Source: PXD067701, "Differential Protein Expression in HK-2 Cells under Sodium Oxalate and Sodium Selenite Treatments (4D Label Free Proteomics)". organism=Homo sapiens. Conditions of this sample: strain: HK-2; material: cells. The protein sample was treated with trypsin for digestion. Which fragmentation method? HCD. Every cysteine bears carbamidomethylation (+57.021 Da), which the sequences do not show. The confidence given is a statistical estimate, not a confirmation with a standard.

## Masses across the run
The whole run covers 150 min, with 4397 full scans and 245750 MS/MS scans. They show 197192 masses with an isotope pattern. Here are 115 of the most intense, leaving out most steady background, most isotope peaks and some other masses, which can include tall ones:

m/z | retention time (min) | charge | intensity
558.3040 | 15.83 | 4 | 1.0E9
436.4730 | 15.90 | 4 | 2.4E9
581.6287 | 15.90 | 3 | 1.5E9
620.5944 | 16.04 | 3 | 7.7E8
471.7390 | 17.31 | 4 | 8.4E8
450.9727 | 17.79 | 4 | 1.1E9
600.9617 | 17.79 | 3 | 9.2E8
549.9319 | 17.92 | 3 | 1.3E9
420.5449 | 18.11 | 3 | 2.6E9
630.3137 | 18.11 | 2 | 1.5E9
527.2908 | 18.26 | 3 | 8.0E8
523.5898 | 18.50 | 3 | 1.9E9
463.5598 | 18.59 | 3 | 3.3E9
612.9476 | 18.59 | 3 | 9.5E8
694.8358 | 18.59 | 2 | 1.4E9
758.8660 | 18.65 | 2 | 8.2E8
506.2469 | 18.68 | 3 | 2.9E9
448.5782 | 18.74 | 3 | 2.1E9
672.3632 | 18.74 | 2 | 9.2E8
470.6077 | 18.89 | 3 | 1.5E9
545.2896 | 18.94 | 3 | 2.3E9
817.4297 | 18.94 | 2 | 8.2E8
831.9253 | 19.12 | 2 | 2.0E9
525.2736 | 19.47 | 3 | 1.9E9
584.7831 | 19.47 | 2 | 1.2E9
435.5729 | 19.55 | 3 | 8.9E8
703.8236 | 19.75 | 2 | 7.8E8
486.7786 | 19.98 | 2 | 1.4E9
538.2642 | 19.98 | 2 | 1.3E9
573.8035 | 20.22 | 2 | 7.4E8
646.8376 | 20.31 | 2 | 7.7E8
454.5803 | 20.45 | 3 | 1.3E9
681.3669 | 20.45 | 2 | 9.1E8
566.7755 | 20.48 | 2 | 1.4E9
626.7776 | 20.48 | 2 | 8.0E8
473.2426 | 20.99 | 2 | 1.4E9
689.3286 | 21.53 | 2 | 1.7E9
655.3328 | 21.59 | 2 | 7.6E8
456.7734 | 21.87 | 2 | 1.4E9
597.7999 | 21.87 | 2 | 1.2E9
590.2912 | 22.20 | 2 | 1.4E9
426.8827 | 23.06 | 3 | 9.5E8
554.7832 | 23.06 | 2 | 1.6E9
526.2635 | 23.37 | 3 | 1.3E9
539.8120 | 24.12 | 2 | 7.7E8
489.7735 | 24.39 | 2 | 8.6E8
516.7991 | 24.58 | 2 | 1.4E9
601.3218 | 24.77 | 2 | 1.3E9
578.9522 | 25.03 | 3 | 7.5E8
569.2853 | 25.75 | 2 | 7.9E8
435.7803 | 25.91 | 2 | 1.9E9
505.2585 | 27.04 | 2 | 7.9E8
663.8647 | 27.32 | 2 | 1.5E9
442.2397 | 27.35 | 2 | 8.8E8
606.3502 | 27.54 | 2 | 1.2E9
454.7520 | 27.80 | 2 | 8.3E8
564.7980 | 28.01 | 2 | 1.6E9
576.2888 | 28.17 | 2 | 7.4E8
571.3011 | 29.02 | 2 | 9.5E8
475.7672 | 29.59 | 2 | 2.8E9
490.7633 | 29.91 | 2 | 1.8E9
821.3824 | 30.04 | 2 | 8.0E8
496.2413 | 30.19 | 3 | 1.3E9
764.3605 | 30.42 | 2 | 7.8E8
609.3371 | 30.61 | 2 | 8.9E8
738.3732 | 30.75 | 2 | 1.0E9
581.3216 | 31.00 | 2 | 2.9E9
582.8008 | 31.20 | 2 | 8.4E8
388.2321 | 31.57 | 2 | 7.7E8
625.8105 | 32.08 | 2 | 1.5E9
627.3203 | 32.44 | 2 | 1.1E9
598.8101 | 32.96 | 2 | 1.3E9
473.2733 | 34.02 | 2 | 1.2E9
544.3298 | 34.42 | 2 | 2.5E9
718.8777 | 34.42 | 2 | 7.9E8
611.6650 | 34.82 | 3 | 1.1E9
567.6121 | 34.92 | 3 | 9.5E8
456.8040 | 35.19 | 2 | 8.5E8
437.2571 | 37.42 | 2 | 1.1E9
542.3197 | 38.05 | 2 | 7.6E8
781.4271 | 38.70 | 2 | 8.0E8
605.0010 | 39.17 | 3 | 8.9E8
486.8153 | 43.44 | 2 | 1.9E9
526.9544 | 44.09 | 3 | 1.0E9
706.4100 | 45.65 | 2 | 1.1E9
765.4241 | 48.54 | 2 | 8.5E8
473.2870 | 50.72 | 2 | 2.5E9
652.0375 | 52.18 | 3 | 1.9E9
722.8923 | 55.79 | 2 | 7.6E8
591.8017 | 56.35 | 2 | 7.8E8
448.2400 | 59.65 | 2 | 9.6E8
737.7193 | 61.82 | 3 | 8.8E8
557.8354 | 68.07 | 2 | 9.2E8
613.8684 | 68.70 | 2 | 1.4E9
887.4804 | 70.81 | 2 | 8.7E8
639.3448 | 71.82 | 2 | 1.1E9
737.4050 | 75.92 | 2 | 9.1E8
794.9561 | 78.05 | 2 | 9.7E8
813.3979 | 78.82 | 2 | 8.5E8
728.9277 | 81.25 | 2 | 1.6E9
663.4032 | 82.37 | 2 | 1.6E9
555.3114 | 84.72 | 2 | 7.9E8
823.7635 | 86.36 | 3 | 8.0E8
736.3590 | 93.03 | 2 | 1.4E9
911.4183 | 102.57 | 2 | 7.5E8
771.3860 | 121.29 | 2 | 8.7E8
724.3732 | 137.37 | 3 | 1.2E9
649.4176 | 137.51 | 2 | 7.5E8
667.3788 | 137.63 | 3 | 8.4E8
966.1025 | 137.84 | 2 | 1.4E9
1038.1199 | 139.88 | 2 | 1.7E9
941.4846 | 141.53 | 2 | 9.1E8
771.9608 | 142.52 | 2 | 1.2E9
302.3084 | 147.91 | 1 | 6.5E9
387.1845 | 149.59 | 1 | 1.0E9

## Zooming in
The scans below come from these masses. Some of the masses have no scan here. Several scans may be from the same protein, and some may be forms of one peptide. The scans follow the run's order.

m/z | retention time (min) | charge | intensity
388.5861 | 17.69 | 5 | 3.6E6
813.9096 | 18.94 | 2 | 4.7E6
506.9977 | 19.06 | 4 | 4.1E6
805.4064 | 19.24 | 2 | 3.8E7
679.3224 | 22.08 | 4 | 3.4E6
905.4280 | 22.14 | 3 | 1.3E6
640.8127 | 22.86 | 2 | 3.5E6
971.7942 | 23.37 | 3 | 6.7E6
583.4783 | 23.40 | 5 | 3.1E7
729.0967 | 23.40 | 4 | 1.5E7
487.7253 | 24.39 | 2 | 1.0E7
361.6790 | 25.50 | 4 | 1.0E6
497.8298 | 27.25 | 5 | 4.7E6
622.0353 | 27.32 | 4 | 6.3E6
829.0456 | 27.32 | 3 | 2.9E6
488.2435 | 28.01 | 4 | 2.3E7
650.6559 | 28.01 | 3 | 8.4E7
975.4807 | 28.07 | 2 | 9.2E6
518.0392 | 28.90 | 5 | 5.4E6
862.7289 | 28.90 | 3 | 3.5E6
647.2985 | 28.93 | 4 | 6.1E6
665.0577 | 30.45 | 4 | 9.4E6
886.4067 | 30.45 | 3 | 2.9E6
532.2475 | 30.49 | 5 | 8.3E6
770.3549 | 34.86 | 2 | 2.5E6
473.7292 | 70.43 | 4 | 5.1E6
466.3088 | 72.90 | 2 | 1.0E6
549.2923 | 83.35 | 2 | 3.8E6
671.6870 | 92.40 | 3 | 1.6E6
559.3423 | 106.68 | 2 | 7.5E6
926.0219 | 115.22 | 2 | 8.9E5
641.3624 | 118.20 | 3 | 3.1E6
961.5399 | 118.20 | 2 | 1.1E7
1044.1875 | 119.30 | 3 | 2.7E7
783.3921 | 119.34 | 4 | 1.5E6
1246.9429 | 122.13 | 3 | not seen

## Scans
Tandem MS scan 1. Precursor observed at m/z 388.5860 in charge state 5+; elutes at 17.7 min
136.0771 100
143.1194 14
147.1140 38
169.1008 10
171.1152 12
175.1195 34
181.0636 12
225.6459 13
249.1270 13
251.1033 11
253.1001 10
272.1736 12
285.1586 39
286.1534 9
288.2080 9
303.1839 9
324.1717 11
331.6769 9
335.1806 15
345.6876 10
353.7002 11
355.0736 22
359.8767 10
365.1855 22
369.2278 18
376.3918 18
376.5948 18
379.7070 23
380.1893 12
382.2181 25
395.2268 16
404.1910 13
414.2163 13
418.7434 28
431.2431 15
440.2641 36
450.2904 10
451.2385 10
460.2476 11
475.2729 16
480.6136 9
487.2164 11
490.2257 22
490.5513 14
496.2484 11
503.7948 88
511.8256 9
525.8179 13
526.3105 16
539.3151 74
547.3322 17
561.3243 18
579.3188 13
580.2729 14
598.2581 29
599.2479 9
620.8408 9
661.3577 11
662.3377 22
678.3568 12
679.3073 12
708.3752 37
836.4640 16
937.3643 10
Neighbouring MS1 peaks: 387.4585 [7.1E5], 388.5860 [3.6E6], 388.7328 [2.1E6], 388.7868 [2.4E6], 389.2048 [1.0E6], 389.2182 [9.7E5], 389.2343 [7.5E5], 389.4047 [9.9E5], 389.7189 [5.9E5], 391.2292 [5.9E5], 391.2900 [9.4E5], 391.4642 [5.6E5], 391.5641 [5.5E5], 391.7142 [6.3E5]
Match: LGNPAEFHDSSDHHTFK
Chance of being right: 35%
Source protein: Reticulocalbin-1 (RCN1, Q15293), if the peptide is right
Labelled peaks: 147.11: y1 | 395.23: y3 | 335.18: y5^2+ | 679.31: y11^2+ | 171.12: b2 | 285.16: b3 | 382.22: b4 | 598.26: b16^3+ | 365.19: b4-NH3 | 143.12: a2

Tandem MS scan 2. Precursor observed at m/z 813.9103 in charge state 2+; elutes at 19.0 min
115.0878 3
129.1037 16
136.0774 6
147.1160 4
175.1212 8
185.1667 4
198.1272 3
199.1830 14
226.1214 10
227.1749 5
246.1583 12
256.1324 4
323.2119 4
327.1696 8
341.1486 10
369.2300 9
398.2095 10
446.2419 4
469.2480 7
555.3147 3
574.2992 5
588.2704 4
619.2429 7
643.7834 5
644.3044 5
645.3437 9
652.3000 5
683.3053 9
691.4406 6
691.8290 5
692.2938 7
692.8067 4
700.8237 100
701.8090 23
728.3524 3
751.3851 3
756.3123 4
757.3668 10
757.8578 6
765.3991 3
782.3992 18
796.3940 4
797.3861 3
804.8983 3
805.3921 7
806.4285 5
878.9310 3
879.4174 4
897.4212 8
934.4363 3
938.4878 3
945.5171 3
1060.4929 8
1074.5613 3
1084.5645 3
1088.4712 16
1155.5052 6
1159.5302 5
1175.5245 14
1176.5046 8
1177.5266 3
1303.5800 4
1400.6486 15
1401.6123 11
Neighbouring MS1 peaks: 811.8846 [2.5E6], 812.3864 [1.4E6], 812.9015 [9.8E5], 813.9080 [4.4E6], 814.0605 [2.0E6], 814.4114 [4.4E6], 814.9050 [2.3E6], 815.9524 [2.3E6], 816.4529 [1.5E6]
Match: ILPQDYDHAQAEAR
Chance of being right: 99%
Source protein: Reticulocalbin-1 (RCN1, Q15293)
Labelled peaks: 175.12: y1 | 246.16: y2 | 446.24: y4 | 574.30: y5 | 645.34: y6 | 782.40: y7 | 897.42: y8 | 1060.49: y9 | 1175.52: y10 | 588.27: y10^2+ | 1303.58: y11 | 652.30: y11^2+ | 1400.65: y12 | 700.82: y12^2+ | 757.37: y13^2+ | 227.17: b2 | 879.42: y8-H2O | 643.78: y11-NH3^2+ | 691.83: y12-H2O^2+ | 199.18: a2 | 804.90: precursor-H2O^2+ | 805.39: precursor-NH3^2+ | 198.13: internal PQ-CO | 226.12: internal PQ | 341.15: internal PQD | 619.24: internal PQDYD | 136.08: Y immonium

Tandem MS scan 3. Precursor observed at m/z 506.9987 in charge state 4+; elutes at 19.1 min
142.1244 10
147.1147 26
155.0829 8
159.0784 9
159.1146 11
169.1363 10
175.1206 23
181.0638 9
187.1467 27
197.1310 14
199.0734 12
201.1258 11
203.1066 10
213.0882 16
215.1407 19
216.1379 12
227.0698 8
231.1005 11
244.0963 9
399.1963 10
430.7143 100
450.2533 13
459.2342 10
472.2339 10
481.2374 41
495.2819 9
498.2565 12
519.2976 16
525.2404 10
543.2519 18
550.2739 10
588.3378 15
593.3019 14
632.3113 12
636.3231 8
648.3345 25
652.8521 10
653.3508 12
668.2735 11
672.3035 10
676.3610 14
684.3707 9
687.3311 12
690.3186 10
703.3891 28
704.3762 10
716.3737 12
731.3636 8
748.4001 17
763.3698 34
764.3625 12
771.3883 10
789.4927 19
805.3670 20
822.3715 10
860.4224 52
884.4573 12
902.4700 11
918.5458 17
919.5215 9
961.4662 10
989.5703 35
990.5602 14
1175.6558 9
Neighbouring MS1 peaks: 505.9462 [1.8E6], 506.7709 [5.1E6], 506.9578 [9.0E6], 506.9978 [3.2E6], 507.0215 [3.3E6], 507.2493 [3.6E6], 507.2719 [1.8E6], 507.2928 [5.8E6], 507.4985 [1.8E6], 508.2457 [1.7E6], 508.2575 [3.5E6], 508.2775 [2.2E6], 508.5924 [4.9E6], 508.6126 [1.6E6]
Match: EDSKTFDQLTPDESKER
Chance of being right: 90%
Source protein: Reticulocalbin-1 (RCN1, Q15293)
Labelled peaks: 175.12: y1 | 519.30: y4 | 648.33: y5 | 763.37: y6 | 860.42: y7 | 430.71: y7^2+ | 961.47: y8 | 481.24: y8^2+ | 472.23: y8-H2O^2+ | 593.30: y10-NH3^2+ | 227.07: b2-H2O | 543.25: b5-H2O | 690.32: b6-H2O

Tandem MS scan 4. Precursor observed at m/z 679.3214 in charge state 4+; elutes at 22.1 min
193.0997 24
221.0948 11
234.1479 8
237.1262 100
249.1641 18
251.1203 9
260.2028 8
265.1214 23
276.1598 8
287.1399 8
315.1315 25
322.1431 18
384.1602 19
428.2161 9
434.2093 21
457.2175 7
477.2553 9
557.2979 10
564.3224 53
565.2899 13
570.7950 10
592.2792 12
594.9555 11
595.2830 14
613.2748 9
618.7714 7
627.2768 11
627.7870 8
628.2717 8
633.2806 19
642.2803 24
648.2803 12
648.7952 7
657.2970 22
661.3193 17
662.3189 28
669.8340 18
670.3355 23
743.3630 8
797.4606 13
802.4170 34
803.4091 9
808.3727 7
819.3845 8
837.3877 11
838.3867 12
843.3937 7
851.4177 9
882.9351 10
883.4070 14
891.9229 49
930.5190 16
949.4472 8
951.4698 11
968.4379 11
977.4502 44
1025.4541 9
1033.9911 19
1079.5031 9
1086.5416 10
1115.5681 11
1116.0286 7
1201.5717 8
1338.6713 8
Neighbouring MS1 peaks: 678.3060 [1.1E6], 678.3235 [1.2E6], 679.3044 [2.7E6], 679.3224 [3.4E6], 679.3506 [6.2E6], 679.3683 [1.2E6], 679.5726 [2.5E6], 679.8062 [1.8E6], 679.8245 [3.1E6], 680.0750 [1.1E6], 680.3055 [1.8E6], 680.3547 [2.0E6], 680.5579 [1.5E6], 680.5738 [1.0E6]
Match: TYGYYLGNPAEFHDSSDHHTFKK
Chance of being right: 90%
Source protein: Reticulocalbin-1 (RCN1, Q15293)
Labelled peaks: 1086.54: y9 | 1201.57: y10 | 743.36: y12^2+ | 843.39: y14^2+ | 891.92: y15^2+ | 594.96: y15^3+ | 977.45: y17^2+ | 1033.99: y18^2+ | 265.12: b2 | 322.14: b3 | 648.28: b5 | 592.28: y10-H2O^2+ | 883.41: y15-NH3^2+ | 968.44: y17-H2O^2+ | 237.13: a2 | 384.16: internal YGY

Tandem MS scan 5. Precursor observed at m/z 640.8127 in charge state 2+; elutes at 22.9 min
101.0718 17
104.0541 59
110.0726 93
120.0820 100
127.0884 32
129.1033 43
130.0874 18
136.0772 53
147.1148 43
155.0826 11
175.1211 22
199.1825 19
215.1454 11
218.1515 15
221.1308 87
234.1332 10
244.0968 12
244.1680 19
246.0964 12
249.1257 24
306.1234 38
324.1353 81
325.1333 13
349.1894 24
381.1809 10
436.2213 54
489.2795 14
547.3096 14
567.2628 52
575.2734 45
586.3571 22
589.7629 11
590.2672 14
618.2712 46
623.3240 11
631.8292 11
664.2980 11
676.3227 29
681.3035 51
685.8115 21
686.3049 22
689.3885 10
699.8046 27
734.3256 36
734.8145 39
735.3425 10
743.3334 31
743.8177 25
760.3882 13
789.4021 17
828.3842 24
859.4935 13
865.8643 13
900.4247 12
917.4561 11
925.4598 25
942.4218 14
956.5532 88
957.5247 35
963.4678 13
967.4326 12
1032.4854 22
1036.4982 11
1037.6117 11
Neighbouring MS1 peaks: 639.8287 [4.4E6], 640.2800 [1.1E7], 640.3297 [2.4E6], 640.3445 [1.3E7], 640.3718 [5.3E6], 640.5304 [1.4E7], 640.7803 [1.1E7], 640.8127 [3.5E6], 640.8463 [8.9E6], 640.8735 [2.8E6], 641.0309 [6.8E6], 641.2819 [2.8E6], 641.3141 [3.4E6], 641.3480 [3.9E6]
Match: TFDQLTPDESK
Chance of being right: 99%
Source protein: Reticulocalbin-1 (RCN1, Q15293)
Labelled peaks: 147.11: y1 | 575.27: y5 | 676.32: y6 | 789.40: y7 | 917.46: y8 | 1032.49: y9 | 249.13: b2 | 129.10: y1-H2O | 130.09: y1-NH3 | 900.42: b8-H2O | 221.13: a2 | 101.07: Q immonium | 120.08: F immonium
Probably co-isolated: GEHPGLSIGDVAK, 2+, precursor 640.35. Ions: 218.15: y2 | 324.14: b3 | 689.39: y7 | 859.49: y9 | 956.55: y10 | 963.47: b10

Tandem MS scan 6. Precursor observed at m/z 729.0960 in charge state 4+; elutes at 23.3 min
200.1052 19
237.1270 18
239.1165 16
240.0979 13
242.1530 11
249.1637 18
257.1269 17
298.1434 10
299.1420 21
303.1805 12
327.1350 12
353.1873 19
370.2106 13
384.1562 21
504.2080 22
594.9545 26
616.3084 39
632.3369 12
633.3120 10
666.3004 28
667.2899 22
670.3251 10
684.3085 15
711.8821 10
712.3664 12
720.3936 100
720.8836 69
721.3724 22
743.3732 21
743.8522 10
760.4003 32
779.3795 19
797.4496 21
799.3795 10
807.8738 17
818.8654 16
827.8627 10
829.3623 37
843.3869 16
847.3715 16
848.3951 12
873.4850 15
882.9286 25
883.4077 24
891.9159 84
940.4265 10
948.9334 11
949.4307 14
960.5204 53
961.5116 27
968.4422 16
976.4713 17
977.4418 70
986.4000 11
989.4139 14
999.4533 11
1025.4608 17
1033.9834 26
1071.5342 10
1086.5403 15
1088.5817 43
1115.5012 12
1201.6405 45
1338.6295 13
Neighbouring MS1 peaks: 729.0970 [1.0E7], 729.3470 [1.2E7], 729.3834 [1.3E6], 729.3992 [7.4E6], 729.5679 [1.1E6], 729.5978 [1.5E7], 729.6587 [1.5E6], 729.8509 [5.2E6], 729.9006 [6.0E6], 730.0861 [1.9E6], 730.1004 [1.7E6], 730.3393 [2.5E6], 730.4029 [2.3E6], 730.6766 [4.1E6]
Compared with scan 4, the neutral mass is about 199.10 Da heavier. The peaks in common include that scan's y9, y14^2+, y15^2+, y15^3+, y17^2+ and y18^2+. Shifted by that mass: that scan's b5 to 847.37 (b7 here).
Match: QATYGYYLGNPAEFHDSSDHHTFKK
Chance of being right: 90%
Source protein: Reticulocalbin-1 (RCN1, Q15293)
Labelled peaks: 797.45: y6 | 1086.54: y9 | 1338.63: y11 | 807.87: y13^2+ | 843.39: y14^2+ | 891.92: y15^2+ | 594.95: y15^3+ | 948.93: y16^2+ | 977.44: y17^2+ | 1033.98: y18^2+ | 1115.50: y19^2+ | 200.11: b2 | 684.31: b6 | 847.37: b7 | 882.93: y15-H2O^2+ | 883.41: y15-NH3^2+ | 940.43: y16-NH3^2+ | 968.44: y17-H2O^2+ | 1025.46: y18-NH3^2+ | 504.21: b5-NH3 | 666.30: b6-H2O | 667.29: b6-NH3 | 829.36: b7-H2O | 999.45: b9-H2O | 848.40: b15-NH3^2+ | 298.14: internal PAE | 384.16: internal YGY | 949.43: y16^2+ 13C

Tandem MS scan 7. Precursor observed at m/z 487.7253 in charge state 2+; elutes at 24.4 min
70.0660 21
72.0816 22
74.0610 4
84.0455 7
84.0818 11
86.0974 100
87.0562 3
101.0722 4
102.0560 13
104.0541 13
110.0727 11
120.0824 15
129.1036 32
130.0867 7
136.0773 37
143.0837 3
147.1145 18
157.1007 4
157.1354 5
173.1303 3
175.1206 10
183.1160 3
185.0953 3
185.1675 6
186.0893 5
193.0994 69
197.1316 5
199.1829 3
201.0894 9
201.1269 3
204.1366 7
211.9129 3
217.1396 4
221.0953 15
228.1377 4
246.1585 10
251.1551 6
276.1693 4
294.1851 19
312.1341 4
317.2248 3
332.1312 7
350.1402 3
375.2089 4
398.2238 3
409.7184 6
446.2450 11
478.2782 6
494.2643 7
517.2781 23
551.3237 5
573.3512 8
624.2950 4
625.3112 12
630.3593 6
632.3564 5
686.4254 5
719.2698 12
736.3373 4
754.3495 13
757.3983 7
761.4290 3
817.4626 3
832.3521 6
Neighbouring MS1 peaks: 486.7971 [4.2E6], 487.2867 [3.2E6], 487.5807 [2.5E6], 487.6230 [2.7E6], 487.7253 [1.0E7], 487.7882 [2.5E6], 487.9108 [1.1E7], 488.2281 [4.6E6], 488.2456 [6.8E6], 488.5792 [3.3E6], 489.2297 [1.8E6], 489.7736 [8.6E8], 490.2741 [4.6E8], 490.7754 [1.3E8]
Match: GYEMAEFK
Chance of being right: 98%
Source protein: mRNA turnover protein 4 homolog (MRTO4, Q9UKD2)
Labelled peaks: 147.11: y1 | 294.19: y2 | 494.26: y4 | 625.31: y5 | 754.35: y6 | 221.10: b2 | 350.14: b3 | 129.10: y1-H2O | 130.09: y1-NH3 | 736.34: y6-H2O | 332.13: b3-H2O | 193.10: a2 | 84.05: E-H2O immonium | 84.08: K-NH3 immonium | 102.06: E immonium | 104.05: M immonium | 120.08: F immonium | 136.08: Y immonium

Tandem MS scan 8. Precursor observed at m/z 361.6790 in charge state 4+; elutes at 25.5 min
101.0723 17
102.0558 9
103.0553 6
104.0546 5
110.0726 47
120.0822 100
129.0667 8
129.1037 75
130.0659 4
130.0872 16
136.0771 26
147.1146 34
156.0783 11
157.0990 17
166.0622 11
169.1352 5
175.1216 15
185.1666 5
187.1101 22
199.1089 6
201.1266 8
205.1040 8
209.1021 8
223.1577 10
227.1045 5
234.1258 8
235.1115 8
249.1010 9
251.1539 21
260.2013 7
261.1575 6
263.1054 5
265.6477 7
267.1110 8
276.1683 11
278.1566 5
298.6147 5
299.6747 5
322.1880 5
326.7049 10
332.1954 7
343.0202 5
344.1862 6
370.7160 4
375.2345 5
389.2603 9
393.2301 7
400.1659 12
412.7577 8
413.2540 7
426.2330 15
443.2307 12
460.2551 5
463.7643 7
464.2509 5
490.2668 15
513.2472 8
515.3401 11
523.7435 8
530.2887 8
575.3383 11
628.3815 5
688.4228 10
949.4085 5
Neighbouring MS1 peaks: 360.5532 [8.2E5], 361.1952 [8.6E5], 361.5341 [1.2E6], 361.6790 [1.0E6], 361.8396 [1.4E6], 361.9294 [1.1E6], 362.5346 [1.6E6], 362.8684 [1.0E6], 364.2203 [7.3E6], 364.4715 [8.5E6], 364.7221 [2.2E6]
Match: FLHPEEFEHMK
Chance of being right: 65%
Source protein: Reticulocalbin-1 (RCN1, Q15293), if the peptide is right
Labelled peaks: 147.11: y1 | 278.16: y2 | 949.41: y7 | 523.74: y8^2+ | 261.16: b2 | 129.10: y1-H2O | 130.09: y1-NH3 | 102.06: E immonium | 104.05: M immonium | 110.07: H immonium | 120.08: F immonium

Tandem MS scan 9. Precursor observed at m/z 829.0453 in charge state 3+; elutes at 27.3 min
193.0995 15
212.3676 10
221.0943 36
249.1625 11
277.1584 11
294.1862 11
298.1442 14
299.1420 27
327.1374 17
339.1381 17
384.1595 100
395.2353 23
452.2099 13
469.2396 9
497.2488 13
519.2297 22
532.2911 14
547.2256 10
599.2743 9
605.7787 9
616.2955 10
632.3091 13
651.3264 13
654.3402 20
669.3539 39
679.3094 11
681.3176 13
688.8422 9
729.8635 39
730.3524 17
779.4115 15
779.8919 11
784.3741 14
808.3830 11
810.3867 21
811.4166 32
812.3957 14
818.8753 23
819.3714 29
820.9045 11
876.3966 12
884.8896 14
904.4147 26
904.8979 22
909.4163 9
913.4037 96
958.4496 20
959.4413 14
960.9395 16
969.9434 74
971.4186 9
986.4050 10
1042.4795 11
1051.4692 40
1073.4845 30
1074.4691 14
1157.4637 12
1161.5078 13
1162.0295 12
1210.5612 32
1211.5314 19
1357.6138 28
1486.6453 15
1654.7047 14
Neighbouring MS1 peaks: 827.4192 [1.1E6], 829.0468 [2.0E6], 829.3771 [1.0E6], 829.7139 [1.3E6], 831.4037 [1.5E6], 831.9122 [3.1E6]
Match: YGYYLGNPAEFHDSSDHHTFK
Chance of being right: 99%
Source protein: Reticulocalbin-1 (RCN1, Q15293)
Labelled peaks: 294.19: y2 | 395.24: y3 | 532.29: y4 | 669.35: y5 | 784.37: y6 | 958.45: y8 | 1073.48: y9 | 605.78: y10^2+ | 1357.61: y11 | 679.31: y11^2+ | 1486.65: y12 | 1654.70: y14 | 884.89: y15^2+ | 913.40: y16^2+ | 969.94: y17^2+ | 1051.47: y18^2+ | 1161.51: y20^2+ | 221.09: b2 | 384.16: b3 | 547.23: b4 | 277.16: y2-NH3 | 651.33: y5-H2O | 818.88: y14-H2O^2+ | 819.37: y14-NH3^2+ | 876.40: y15-NH3^2+ | 904.41: y16-H2O^2+ | 904.90: y16-NH3^2+ | 960.94: y17-H2O^2+ | 1042.48: y18-H2O^2+ | 193.10: a2 | 519.23: a4 | 298.14: internal PAE | 299.14: internal YY-CO | 327.14: internal YY

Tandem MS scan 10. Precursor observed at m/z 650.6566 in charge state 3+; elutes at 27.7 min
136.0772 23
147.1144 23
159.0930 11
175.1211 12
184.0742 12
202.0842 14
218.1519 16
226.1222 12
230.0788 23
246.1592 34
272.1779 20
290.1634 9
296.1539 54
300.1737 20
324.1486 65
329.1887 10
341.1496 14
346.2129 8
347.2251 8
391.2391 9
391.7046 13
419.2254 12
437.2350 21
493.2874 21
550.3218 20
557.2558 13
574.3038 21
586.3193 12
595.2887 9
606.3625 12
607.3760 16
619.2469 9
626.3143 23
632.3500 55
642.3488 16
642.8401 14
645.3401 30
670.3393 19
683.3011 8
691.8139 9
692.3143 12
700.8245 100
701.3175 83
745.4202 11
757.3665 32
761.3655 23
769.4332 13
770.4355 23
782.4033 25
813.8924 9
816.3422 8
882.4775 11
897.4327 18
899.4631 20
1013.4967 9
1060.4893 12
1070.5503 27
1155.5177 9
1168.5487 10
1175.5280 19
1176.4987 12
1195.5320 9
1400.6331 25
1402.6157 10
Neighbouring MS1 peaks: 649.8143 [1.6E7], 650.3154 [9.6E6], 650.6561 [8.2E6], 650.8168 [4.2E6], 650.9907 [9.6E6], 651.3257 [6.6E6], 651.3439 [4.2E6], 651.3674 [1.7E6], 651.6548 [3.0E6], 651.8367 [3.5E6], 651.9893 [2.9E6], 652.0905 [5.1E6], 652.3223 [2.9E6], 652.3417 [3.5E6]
Compared with scan 2, the neutral mass is about 323.14 Da heavier. The peaks in common include that scan's y6, y7, y8, y9, y10, y12, y12^2+ and y13^2+. Moved by the same mass: that scan's b2 to 550.32 (b4 here).
Match: HWILPQDYDHAQAEAR
Chance of being right: 99%
Source protein: Reticulocalbin-1 (RCN1, Q15293)
Labelled peaks: 175.12: y1 | 246.16: y2 | 574.30: y5 | 645.34: y6 | 782.40: y7 | 391.70: y7^2+ | 897.43: y8 | 1060.49: y9 | 1175.53: y10 | 1400.63: y12 | 700.82: y12^2+ | 757.37: y13^2+ | 813.89: y14^2+ | 324.15: b2 | 437.24: b3 | 550.32: b4 | 1168.55: b9 | 691.81: y12-H2O^2+ | 692.31: y12-NH3^2+ | 419.23: b3-H2O | 296.15: a2 | 226.12: internal PQ | 272.18: internal WI-CO | 300.17: internal WI | 341.15: internal PQD | 619.25: internal PQDYD | 136.08: Y immonium | 159.09: W immonium

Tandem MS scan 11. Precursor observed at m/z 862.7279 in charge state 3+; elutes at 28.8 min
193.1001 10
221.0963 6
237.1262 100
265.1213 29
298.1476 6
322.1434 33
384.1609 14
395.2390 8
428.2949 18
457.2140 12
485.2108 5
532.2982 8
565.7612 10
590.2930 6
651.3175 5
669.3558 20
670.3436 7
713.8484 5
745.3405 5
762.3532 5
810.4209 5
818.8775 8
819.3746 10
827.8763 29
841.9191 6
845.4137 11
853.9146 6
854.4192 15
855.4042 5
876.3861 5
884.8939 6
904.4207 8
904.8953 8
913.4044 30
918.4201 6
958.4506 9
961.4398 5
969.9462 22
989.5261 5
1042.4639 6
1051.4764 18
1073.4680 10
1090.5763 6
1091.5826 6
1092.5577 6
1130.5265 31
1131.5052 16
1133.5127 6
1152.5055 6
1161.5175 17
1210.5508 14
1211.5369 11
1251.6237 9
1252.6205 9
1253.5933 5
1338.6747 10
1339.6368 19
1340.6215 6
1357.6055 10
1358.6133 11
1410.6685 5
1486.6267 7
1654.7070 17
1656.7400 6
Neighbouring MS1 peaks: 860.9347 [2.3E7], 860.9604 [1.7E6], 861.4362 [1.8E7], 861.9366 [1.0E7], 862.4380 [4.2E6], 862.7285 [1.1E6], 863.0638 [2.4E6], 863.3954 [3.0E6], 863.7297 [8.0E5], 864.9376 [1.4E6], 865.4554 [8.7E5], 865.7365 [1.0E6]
Relative to scan 9, the neutral mass is about 101.05 Da heavier. Shared peaks include scan 9's y11, y12, y14, y15^2+, y16^2+, y17^2+, y18^2+ and y20^2+. Moved by the same mass: that scan's b2 to 322.14 (b3 here), b3 to 485.21 (b4 here).
Match: TYGYYLGNPAEFHDSSDHHTFK
Chance of being right: 99%
Source protein: Reticulocalbin-1 (RCN1, Q15293)
Labelled peaks: 395.24: y3 | 532.30: y4 | 669.36: y5 | 958.45: y8 | 1073.47: y9 | 1210.55: y10 | 1357.61: y11 | 1486.63: y12 | 1654.71: y14 | 827.88: y14^2+ | 884.89: y15^2+ | 913.40: y16^2+ | 969.95: y17^2+ | 1051.48: y18^2+ | 1161.52: y20^2+ | 265.12: b2 | 322.14: b3 | 485.21: b4 | 818.88: y14-H2O^2+ | 819.37: y14-NH3^2+ | 876.39: y15-NH3^2+ | 904.90: y16-NH3^2+ | 961.44: y17-NH3^2+ | 1042.46: y18-H2O^2+ | 1152.51: y20-H2O^2+ | 1211.54: b11-H2O | 1358.61: b12-H2O | 237.13: a2 | 457.21: a4 | 384.16: internal YGY

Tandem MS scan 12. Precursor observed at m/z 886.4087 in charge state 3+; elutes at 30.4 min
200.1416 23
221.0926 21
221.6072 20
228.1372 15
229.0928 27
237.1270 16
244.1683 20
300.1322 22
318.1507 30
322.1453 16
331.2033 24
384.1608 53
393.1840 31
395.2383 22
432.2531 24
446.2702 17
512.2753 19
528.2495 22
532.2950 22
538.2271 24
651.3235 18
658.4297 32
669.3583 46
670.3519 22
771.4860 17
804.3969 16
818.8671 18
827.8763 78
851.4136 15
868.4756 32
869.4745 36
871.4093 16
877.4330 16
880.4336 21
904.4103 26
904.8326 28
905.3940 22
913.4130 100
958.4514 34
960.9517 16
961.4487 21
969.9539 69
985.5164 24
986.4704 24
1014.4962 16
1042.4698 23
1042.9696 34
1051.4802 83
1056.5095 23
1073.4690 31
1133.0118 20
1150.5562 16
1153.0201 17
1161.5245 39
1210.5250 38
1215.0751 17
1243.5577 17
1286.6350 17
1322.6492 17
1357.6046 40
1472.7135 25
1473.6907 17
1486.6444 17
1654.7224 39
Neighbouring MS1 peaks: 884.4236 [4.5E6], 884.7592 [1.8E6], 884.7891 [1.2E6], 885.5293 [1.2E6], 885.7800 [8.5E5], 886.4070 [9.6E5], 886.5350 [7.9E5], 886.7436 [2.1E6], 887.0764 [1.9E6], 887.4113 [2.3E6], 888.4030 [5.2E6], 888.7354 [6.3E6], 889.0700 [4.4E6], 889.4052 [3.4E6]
Compared with scan 11, this peptide measures about 71.04 Da heavier. The peaks in common include that scan's y11, y12, y14, y14^2+, y16^2+, y17^2+, y18^2+ and y20^2+. Moved by the same mass: that scan's b3 to 393.18 (b4 here).
Match: ATYGYYLGNPAEFHDSSDHHTFK
Chance of being right: 99%
Source protein: Reticulocalbin-1 (RCN1, Q15293)
Labelled peaks: 395.24: y3 | 532.30: y4 | 669.36: y5 | 871.41: y7 | 958.45: y8 | 1073.47: y9 | 1210.53: y10 | 1357.60: y11 | 1486.64: y12 | 1654.72: y14 | 827.88: y14^2+ | 913.41: y16^2+ | 969.95: y17^2+ | 1051.48: y18^2+ | 1133.01: y19^2+ | 1161.52: y20^2+ | 393.18: b4 | 651.32: y5-H2O | 818.87: y14-H2O^2+ | 904.41: y16-H2O^2+ | 960.95: y17-H2O^2+ | 961.45: y17-NH3^2+ | 1042.47: y18-H2O^2+ | 1042.97: y18-NH3^2+ | 1153.02: y20-NH3^2+ | 318.15: b3-H2O | 538.23: b5-H2O | 221.09: internal YG | 322.15: internal TYG | 384.16: internal YGY

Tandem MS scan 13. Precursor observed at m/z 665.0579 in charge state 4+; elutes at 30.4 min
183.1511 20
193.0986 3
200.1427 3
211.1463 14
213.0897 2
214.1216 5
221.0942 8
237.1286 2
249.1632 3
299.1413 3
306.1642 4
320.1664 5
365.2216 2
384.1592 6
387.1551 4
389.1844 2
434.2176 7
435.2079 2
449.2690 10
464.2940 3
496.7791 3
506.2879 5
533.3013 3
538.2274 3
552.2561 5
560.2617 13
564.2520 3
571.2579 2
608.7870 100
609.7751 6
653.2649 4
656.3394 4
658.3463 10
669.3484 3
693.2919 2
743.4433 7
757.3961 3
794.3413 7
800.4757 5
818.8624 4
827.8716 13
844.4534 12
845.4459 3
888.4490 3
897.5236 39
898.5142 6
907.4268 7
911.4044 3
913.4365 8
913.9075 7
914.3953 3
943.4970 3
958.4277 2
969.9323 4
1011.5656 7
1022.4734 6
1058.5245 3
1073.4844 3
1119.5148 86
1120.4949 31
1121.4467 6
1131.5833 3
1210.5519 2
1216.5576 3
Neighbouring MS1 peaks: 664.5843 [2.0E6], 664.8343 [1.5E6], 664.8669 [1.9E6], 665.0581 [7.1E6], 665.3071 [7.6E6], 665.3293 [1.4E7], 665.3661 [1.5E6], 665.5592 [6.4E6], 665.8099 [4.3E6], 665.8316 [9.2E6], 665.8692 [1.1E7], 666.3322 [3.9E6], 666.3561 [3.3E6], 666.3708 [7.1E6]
Same neutral mass as scan 12, at another charge and at about the same time. Recurring here: that scan's y5, y9, y14^2+ and y17^2+.
Match: ATYGYYLGNPAEFHDSSDHHTFK
Chance of being right: 55%
Source protein: Reticulocalbin-1 (RCN1, Q15293), if the peptide is right
Labelled peaks: 669.35: y5 | 958.43: y8 | 1073.48: y9 | 827.87: y14^2+ | 552.26: y14^3+ | 969.93: y17^2+ | 818.86: y14-H2O^2+ | 538.23: b5-H2O

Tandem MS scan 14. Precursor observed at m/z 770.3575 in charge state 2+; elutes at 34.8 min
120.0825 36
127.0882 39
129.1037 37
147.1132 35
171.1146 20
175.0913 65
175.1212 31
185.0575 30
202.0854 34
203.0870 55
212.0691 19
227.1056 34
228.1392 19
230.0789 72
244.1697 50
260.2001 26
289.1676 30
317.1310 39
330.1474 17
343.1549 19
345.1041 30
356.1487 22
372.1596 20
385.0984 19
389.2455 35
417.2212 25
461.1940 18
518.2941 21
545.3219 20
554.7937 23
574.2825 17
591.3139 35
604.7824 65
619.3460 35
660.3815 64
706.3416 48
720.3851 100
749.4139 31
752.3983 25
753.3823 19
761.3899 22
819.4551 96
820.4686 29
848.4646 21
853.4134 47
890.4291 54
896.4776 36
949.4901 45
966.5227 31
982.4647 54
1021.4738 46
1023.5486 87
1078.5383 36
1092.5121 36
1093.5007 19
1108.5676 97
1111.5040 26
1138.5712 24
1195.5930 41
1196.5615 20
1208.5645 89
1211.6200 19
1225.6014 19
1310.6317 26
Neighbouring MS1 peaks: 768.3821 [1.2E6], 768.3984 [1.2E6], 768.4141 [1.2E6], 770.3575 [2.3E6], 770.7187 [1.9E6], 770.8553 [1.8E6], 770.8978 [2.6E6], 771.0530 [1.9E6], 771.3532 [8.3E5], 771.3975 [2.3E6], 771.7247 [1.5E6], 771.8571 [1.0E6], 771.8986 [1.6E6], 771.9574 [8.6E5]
Match: DNDGDGFVTTEELK
Chance of being right: 99%
Source protein: Reticulocalbin-1 (RCN1, Q15293)
Labelled peaks: 147.11: y1 | 260.20: y2 | 389.25: y3 | 518.29: y4 | 619.35: y5 | 720.39: y6 | 819.46: y7 | 966.52: y8 | 1023.55: y9 | 1138.57: y10 | 1195.59: y11 | 1310.63: y12 | 230.08: b2 | 345.10: b3 | 129.10: y1-H2O | 949.49: y8-NH3 | 212.07: b2-H2O | 385.10: b4-NH3 | 202.09: a2 | 461.19: internal TTEE | 120.08: F immonium

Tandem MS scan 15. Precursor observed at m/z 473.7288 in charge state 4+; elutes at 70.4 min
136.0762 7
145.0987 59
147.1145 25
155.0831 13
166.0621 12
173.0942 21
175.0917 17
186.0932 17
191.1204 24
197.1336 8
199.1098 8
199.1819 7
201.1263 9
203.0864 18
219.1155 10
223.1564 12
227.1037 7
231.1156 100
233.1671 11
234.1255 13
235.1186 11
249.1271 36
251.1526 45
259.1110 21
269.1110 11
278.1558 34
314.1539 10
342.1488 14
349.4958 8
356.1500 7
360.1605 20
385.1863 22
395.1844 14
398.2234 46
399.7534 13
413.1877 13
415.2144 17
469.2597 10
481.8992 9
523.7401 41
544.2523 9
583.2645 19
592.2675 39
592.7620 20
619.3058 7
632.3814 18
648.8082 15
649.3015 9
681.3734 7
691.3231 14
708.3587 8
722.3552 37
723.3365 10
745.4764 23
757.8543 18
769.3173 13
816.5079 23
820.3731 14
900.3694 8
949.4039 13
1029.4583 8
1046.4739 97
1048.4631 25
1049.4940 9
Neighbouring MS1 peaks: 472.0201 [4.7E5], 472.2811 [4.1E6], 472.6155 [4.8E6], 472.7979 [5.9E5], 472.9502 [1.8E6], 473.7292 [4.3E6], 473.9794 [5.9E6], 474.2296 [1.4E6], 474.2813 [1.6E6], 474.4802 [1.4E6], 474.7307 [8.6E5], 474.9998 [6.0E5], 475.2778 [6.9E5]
Match: EFTAFLHPEEFEHMK
Chance of being right: 99%
Source protein: Reticulocalbin-1 (RCN1, Q15293)
Labelled peaks: 147.11: y1 | 278.16: y2 | 415.21: y3 | 544.25: y4 | 691.32: y5 | 231.12: y5^3+ | 820.37: y6 | 949.40: y7 | 1046.47: y8 | 523.74: y8^2+ | 349.50: y8^3+ | 592.27: y9^2+ | 395.18: y9^3+ | 648.81: y10^2+ | 722.36: y11^2+ | 481.90: y11^3+ | 757.85: y12^2+ | 1029.46: y8-NH3 | 583.26: y9-H2O^2+ | 259.11: b2-H2O | 360.16: b3-H2O | 249.13: a2 | 145.10: internal TA-CO | 155.08: internal TA-H2O | 173.09: internal TA | 191.12: internal AF-CO | 199.11: internal PE-CO | 219.12: internal AF | 223.16: internal LH-CO | 227.10: internal PE | 235.12: internal HP | 251.15: internal LH | 269.11: internal HM | 356.15: internal PEE | 398.22: internal FLH | 469.26: internal AFLH | 769.32: internal PEEFEH

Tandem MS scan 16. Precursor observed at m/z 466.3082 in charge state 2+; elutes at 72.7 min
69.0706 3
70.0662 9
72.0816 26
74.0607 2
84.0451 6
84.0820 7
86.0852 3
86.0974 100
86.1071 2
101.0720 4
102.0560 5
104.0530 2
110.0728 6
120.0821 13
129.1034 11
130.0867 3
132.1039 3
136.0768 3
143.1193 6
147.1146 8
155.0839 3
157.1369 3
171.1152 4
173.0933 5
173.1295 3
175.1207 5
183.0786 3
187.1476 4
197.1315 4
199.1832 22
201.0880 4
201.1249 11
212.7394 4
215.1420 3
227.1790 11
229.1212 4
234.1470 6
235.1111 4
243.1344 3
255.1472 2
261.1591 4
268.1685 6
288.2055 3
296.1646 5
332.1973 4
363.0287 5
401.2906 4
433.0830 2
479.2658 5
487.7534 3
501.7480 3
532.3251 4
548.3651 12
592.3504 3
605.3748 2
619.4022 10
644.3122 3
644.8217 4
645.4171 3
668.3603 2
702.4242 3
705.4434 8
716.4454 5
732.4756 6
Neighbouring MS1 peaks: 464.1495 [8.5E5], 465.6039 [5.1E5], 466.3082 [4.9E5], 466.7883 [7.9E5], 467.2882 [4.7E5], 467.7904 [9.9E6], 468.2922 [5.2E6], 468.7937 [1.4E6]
Match: LLLIFANK
Chance of being right: 85%
Other possibilities: IILIFANK (confidence 5%)
Source protein: ADP-ribosylation factor 6 (ARF6, P62330) (or a close relative)
Labelled peaks (top candidate): 147.11: y1 | 261.16: y2 | 332.20: y3 | 479.27: y4 | 592.35: y5 | 705.44: y6 | 227.18: b2 | 129.10: y1-H2O | 130.09: y1-NH3 | 199.18: a2 | 84.08: K-NH3 immonium | 86.10: L/I immonium | 120.08: F immonium

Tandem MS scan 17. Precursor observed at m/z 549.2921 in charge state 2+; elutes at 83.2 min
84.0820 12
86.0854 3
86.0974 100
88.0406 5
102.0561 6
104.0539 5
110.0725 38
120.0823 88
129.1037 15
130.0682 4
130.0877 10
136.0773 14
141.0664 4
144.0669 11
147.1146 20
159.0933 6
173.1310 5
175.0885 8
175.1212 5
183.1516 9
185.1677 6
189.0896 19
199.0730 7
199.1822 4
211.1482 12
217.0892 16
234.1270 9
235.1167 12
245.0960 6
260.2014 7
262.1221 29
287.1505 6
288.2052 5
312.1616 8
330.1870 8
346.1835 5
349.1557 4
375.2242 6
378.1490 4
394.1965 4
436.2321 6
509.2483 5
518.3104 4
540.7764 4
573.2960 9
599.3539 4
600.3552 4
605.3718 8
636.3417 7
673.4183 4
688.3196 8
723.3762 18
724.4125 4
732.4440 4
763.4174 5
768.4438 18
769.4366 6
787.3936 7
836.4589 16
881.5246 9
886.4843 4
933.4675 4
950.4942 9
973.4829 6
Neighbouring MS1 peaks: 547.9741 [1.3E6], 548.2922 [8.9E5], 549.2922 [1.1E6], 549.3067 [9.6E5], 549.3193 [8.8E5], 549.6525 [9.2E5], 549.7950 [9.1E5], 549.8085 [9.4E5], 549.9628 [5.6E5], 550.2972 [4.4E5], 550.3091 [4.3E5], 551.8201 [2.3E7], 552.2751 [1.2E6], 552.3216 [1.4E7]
Match: FNLSNFLDK
Chance of being right: 99%
Source protein: Phosphatidylinositol-binding clathrin assembly protein (PICALM, Q13492) (or a close relative)
Labelled peaks: 147.11: y1 | 375.22: y3 | 636.34: y5 | 723.38: y6 | 836.46: y7 | 950.49: y8 | 262.12: b2 | 129.10: y1-H2O | 130.09: y1-NH3 | 933.47: y8-NH3 | 245.10: b2-NH3 | 234.13: a2 | 540.78: precursor-NH3^2+ | 349.16: internal SNF | 84.08: K-NH3 immonium | 86.10: L/I immonium | 88.04: D immonium | 120.08: F immonium

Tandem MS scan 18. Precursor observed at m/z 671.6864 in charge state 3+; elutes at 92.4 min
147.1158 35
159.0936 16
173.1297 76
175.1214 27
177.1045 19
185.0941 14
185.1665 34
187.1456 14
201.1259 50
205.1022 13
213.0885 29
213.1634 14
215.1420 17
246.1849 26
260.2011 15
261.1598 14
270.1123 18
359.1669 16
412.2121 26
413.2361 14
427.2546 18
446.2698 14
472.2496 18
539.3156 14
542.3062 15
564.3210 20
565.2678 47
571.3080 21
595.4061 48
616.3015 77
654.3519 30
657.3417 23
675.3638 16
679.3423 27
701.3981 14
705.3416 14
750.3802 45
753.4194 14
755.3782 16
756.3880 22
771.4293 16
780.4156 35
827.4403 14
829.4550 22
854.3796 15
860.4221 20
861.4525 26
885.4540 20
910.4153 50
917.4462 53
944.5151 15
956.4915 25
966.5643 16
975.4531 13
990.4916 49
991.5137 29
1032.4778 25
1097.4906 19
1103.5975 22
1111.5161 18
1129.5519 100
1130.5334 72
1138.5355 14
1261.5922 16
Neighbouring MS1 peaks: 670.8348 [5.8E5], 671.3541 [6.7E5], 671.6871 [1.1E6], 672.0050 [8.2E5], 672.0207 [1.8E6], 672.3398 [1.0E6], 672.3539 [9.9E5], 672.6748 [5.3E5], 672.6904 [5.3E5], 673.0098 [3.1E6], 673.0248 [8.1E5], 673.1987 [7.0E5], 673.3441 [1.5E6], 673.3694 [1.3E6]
Match: TVLTAADVLPDGPFPQDEK
Chance of being right: 90%
Source protein: Coiled-coil domain-containing protein 134 (CCDC134, Q9H6E4)
Labelled peaks: 147.12: y1 | 616.30: y5 | 860.42: y7 | 917.45: y8 | 1032.48: y9 | 565.27: y10^2+ | 956.49: y18^2+ | 201.13: b2 | 771.43: b8 | 1111.52: y10-H2O | 755.38: y14-H2O^2+ | 654.35: b7-H2O | 753.42: b8-H2O | 173.13: a2 | 270.11: internal PDG

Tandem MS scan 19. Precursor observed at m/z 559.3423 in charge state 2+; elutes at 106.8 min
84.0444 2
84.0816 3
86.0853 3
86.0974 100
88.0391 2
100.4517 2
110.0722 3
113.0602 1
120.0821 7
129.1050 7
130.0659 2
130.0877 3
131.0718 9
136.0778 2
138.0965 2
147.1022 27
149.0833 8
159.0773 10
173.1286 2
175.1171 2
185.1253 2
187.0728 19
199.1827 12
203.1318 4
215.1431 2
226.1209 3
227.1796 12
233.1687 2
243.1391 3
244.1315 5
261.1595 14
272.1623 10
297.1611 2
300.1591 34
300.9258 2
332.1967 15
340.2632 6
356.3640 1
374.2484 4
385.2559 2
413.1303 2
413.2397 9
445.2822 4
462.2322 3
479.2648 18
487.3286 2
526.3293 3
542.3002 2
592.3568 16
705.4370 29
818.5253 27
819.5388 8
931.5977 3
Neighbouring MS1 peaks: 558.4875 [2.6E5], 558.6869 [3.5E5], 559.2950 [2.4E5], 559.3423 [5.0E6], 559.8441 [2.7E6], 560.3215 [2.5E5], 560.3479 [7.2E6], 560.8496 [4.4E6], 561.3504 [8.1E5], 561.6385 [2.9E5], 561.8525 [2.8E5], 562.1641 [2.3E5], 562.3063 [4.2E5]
Match: DAIILIFANK
Chance of being right: 95%
Source protein: ADP-ribosylation factor 6 (ARF6, P62330) (or a close relative)
Labelled peaks: 261.16: y2 | 332.20: y3 | 479.26: y4 | 592.36: y5 | 705.44: y6 | 818.53: y7 | 931.60: y8 | 187.07: b2 | 300.16: b3 | 413.24: b4 | 526.33: b5 | 129.11: y1-H2O | 130.09: y1-NH3 | 244.13: y2-NH3 | 462.23: y4-NH3 | 88.04: a1 | 159.08: a2 | 272.16: a3 | 199.18: internal II-CO | 227.18: internal II | 340.26: internal IIL | 374.25: internal LIF | 84.08: K-NH3 immonium | 86.10: L/I immonium | 120.08: F immonium

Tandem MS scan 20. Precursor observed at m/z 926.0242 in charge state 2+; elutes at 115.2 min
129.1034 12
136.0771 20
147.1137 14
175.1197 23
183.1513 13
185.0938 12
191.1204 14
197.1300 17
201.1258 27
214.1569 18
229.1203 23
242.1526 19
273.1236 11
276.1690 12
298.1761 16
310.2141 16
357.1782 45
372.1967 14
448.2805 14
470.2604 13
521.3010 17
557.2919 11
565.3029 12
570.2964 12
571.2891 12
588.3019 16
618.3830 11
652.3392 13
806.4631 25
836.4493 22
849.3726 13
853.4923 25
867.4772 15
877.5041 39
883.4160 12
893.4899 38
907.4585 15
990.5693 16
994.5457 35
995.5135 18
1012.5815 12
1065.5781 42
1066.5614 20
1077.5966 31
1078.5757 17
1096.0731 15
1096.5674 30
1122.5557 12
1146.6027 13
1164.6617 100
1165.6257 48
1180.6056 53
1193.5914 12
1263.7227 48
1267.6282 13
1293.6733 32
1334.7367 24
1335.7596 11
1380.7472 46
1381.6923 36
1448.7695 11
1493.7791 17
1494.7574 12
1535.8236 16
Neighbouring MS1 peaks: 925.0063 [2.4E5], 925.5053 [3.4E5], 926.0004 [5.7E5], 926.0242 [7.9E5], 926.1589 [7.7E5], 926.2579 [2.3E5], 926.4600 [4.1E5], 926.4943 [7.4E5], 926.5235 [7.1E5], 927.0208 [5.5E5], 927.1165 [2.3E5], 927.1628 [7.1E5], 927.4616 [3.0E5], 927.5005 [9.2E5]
Match: TTLSNAVSSLASTGLSLTK
Chance of being right: 99%
Source protein: Phosphatidylinositol-binding clathrin assembly protein (PICALM, Q13492)
Labelled peaks: 147.11: y1 | 448.28: y4 | 618.38: y6 | 806.46: y8 | 877.50: y9 | 990.57: y10 | 1077.60: y11 | 1164.66: y12 | 1263.72: y13 | 1334.74: y14 | 1448.77: y15 | 1535.82: y16 | 588.30: b6 | 129.10: y1-H2O | 185.09: b2-H2O | 298.18: b3-H2O | 570.30: b6-H2O

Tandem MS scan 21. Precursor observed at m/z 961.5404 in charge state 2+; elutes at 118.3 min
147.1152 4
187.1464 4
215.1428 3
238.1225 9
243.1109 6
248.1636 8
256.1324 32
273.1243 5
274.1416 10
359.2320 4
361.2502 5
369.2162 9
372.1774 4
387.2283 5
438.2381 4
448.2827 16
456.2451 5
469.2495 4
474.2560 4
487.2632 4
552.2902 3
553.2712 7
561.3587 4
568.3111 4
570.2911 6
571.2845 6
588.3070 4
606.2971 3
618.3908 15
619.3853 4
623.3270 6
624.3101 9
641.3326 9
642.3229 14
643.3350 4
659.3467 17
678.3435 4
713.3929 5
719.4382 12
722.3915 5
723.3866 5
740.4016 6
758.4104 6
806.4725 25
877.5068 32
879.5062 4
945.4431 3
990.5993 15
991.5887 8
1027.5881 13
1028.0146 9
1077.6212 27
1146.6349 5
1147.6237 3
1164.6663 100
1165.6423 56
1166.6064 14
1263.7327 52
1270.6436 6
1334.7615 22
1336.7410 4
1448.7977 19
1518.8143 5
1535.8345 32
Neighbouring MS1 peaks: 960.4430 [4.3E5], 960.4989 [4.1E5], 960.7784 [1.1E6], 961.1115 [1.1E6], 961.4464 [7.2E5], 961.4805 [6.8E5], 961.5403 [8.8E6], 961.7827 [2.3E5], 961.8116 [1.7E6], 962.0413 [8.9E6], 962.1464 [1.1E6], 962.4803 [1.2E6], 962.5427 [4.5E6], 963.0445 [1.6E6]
Compared with scan 20, the neutral mass is about 71.03 Da heavier. The peaks in common include that scan's y6, y8, y9, y12, y13, y14, y15 and y16. Shifted by that mass: scan 20's b6 to 659.35 (b7 here).
Match: ATTLSNAVSSLASTGLSLTK
Chance of being right: 99%
Source protein: Phosphatidylinositol-binding clathrin assembly protein (PICALM, Q13492)
Labelled peaks: 147.12: y1 | 248.16: y2 | 361.25: y3 | 448.28: y4 | 561.36: y5 | 618.39: y6 | 719.44: y7 | 806.47: y8 | 877.51: y9 | 990.60: y10 | 1077.62: y11 | 1164.67: y12 | 1263.73: y13 | 1334.76: y14 | 1448.80: y15 | 1535.83: y16 | 274.14: b3 | 387.23: b4 | 474.26: b5 | 588.31: b6 | 659.35: b7 | 758.41: b8 | 1146.63: y12-H2O | 1147.62: y12-NH3 | 1518.81: y16-NH3 | 256.13: b3-H2O | 369.22: b4-H2O | 456.25: b5-H2O | 570.29: b6-H2O | 571.28: b6-NH3 | 641.33: b7-H2O | 642.32: b7-NH3 | 740.40: b8-H2O | 359.23: a4 | 187.15: internal TL-CO | 215.14: internal TL | 273.12: internal SNA

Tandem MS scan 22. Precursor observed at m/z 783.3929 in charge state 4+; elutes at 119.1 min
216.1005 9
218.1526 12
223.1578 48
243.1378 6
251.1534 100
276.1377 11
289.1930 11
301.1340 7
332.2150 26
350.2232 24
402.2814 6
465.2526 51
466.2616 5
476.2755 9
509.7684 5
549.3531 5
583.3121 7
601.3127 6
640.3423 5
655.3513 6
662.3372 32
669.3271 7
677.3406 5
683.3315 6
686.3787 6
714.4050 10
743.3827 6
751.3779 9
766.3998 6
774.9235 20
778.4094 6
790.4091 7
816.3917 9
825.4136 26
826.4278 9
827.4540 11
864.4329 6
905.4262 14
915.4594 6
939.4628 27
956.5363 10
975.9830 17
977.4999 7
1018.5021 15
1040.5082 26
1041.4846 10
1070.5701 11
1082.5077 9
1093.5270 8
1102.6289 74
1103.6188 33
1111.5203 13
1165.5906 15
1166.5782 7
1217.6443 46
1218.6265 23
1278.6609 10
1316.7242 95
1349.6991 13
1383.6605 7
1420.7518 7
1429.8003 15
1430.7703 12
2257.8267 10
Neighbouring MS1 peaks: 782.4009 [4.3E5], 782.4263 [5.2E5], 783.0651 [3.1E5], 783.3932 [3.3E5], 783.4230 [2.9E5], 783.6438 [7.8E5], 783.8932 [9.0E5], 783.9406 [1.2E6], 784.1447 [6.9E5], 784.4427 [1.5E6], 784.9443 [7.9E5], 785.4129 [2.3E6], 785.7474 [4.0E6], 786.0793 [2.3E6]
Match: LTKEEILENWNMFVGSQATNYGEDLTK
Chance of being right: 90%
Source protein: Reticulocalbin-1 (RCN1, Q15293)
Labelled peaks: 476.28: y4 | 662.34: y6 | 825.41: y7 | 939.46: y8 | 1040.51: y9 | 1111.52: y10 | 1383.66: y13 | 601.31: b5 | 714.41: b6 | 956.54: b8 | 1070.57: b9 | 751.38: b12^2+ | 1093.53: y10-H2O | 683.33: y13-H2O^2+ | 583.31: b5-H2O | 677.34: b11-NH3^2+ | 816.39: b13-NH3^2+

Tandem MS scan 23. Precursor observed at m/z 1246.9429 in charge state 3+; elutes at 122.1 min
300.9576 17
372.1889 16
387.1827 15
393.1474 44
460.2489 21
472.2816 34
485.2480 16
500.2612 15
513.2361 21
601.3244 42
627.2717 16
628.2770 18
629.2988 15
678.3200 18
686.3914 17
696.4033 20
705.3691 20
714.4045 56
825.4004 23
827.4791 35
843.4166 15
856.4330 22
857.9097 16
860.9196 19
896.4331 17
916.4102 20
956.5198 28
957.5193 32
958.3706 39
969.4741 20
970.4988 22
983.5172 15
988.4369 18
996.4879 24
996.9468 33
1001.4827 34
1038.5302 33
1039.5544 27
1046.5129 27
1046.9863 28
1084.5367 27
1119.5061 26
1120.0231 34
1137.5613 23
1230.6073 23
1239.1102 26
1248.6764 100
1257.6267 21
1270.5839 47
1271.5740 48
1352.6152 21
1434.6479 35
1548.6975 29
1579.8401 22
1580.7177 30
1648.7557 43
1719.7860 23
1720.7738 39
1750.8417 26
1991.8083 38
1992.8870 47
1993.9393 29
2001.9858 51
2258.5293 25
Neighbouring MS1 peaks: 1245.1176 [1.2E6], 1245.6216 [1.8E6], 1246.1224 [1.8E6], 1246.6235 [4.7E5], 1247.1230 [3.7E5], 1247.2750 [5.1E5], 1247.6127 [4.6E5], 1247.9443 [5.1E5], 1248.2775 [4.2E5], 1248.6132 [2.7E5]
Relative to scan 22, this peptide measures about 608.26 Da heavier. Recurring here: that scan's b5, b6 and b8. Shifted by that mass: scan 22's y4 to 1084.54 (y9 here), y6 to 1270.58 (y11 here), y9 to 1648.76 (y14 here), y10 to 1719.79 (y15 here).
Match: LTKEEILENWNMFVGSQATNYGEDLTKNHDEL
Chance of being right: 90%
Source protein: Reticulocalbin-1 (RCN1, Q15293)
Labelled peaks: 513.24: y4 | 627.27: y5 | 856.43: y7 | 485.25: y8^2+ | 1084.54: y9 | 1270.58: y11 | 1648.76: y14 | 1719.79: y15 | 1119.51: y20^2+ | 472.28: b4 | 601.32: b5 | 714.40: b6 | 827.48: b7 | 956.52: b8 | 696.40: b6-H2O | 2001.99: b17-H2O | 1001.48: b17-H2O^2+ | 372.19: internal VGSQ | 957.52: b8 13C

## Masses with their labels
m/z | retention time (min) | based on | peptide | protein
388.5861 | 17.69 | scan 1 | LGNPAEFHDSSDHHTFK (only a guess) | RCN1, if the peptide is right
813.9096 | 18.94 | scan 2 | ILPQDYDHAQAEAR | RCN1
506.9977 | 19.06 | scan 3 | EDSKTFDQLTPDESKER | RCN1
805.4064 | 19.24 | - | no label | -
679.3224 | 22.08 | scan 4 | TYGYYLGNPAEFHDSSDHHTFKK | RCN1
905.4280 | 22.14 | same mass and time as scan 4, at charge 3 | TYGYYLGNPAEFHDSSDHHTFKK | RCN1
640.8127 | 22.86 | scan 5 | TFDQLTPDESK | RCN1
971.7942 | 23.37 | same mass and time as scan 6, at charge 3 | QATYGYYLGNPAEFHDSSDHHTFKK | RCN1
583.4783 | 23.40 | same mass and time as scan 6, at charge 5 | QATYGYYLGNPAEFHDSSDHHTFKK | RCN1
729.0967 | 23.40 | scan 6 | QATYGYYLGNPAEFHDSSDHHTFKK | RCN1
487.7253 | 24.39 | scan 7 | GYEMAEFK | MRTO4
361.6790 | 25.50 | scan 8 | FLHPEEFEHMK (uncertain) | RCN1, if the peptide is right
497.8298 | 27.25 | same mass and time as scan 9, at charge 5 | YGYYLGNPAEFHDSSDHHTFK | RCN1
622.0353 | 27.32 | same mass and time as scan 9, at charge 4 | YGYYLGNPAEFHDSSDHHTFK | RCN1
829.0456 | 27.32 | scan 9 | YGYYLGNPAEFHDSSDHHTFK | RCN1
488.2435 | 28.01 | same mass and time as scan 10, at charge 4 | HWILPQDYDHAQAEAR | RCN1
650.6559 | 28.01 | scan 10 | HWILPQDYDHAQAEAR | RCN1
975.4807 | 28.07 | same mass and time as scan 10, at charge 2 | HWILPQDYDHAQAEAR | RCN1
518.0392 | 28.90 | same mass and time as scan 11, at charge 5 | TYGYYLGNPAEFHDSSDHHTFK | RCN1
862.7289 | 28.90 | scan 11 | TYGYYLGNPAEFHDSSDHHTFK | RCN1
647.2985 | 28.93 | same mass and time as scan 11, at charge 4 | TYGYYLGNPAEFHDSSDHHTFK | RCN1
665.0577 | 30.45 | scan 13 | ATYGYYLGNPAEFHDSSDHHTFK (uncertain) | RCN1, if the peptide is right
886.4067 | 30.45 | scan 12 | ATYGYYLGNPAEFHDSSDHHTFK | RCN1
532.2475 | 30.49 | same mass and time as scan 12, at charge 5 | ATYGYYLGNPAEFHDSSDHHTFK | RCN1
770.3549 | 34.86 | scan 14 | DNDGDGFVTTEELK | RCN1
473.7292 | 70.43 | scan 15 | EFTAFLHPEEFEHMK | RCN1
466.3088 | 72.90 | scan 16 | LLLIFANK | ARF6 (or a close relative)
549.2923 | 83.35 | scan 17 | FNLSNFLDK | PICALM (or a close relative)
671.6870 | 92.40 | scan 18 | TVLTAADVLPDGPFPQDEK | CCDC134
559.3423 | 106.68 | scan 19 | DAIILIFANK | ARF6 (or a close relative)
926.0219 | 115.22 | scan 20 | TTLSNAVSSLASTGLSLTK | PICALM
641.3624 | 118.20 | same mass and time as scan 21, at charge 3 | ATTLSNAVSSLASTGLSLTK | PICALM
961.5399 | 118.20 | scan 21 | ATTLSNAVSSLASTGLSLTK | PICALM
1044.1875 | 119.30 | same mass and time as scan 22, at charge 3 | LTKEEILENWNMFVGSQATNYGEDLTK | RCN1
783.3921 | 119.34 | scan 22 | LTKEEILENWNMFVGSQATNYGEDLTK | RCN1
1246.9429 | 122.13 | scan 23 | LTKEEILENWNMFVGSQATNYGEDLTKNHDEL | RCN1

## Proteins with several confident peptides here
- Scans 2, 3, 4, 5, 6, 9, 10, 11, 12, 14, 15, 22 and 23: 13 peptides of Reticulocalbin-1 (RCN1, Q15293). These scans cover residues 67-83, 92-105, 142-166, 190-204, 271-286 and 300-331 of its 331 residues. Scans 1, 8 and 13 may belong here too.
- Scans 16 and 19: 2 peptides of ADP-ribosylation factor 6 (ARF6, P62330). These scans cover residues 114-123 of its 175 residues. Each could also come from a close relative.
- Scans 17, 20 and 21: 3 peptides of Phosphatidylinositol-binding clathrin assembly protein (PICALM, Q13492). These scans cover residues 104-112 and 299-318 of its 652 residues. 1 of the peptides could also come from a close relative.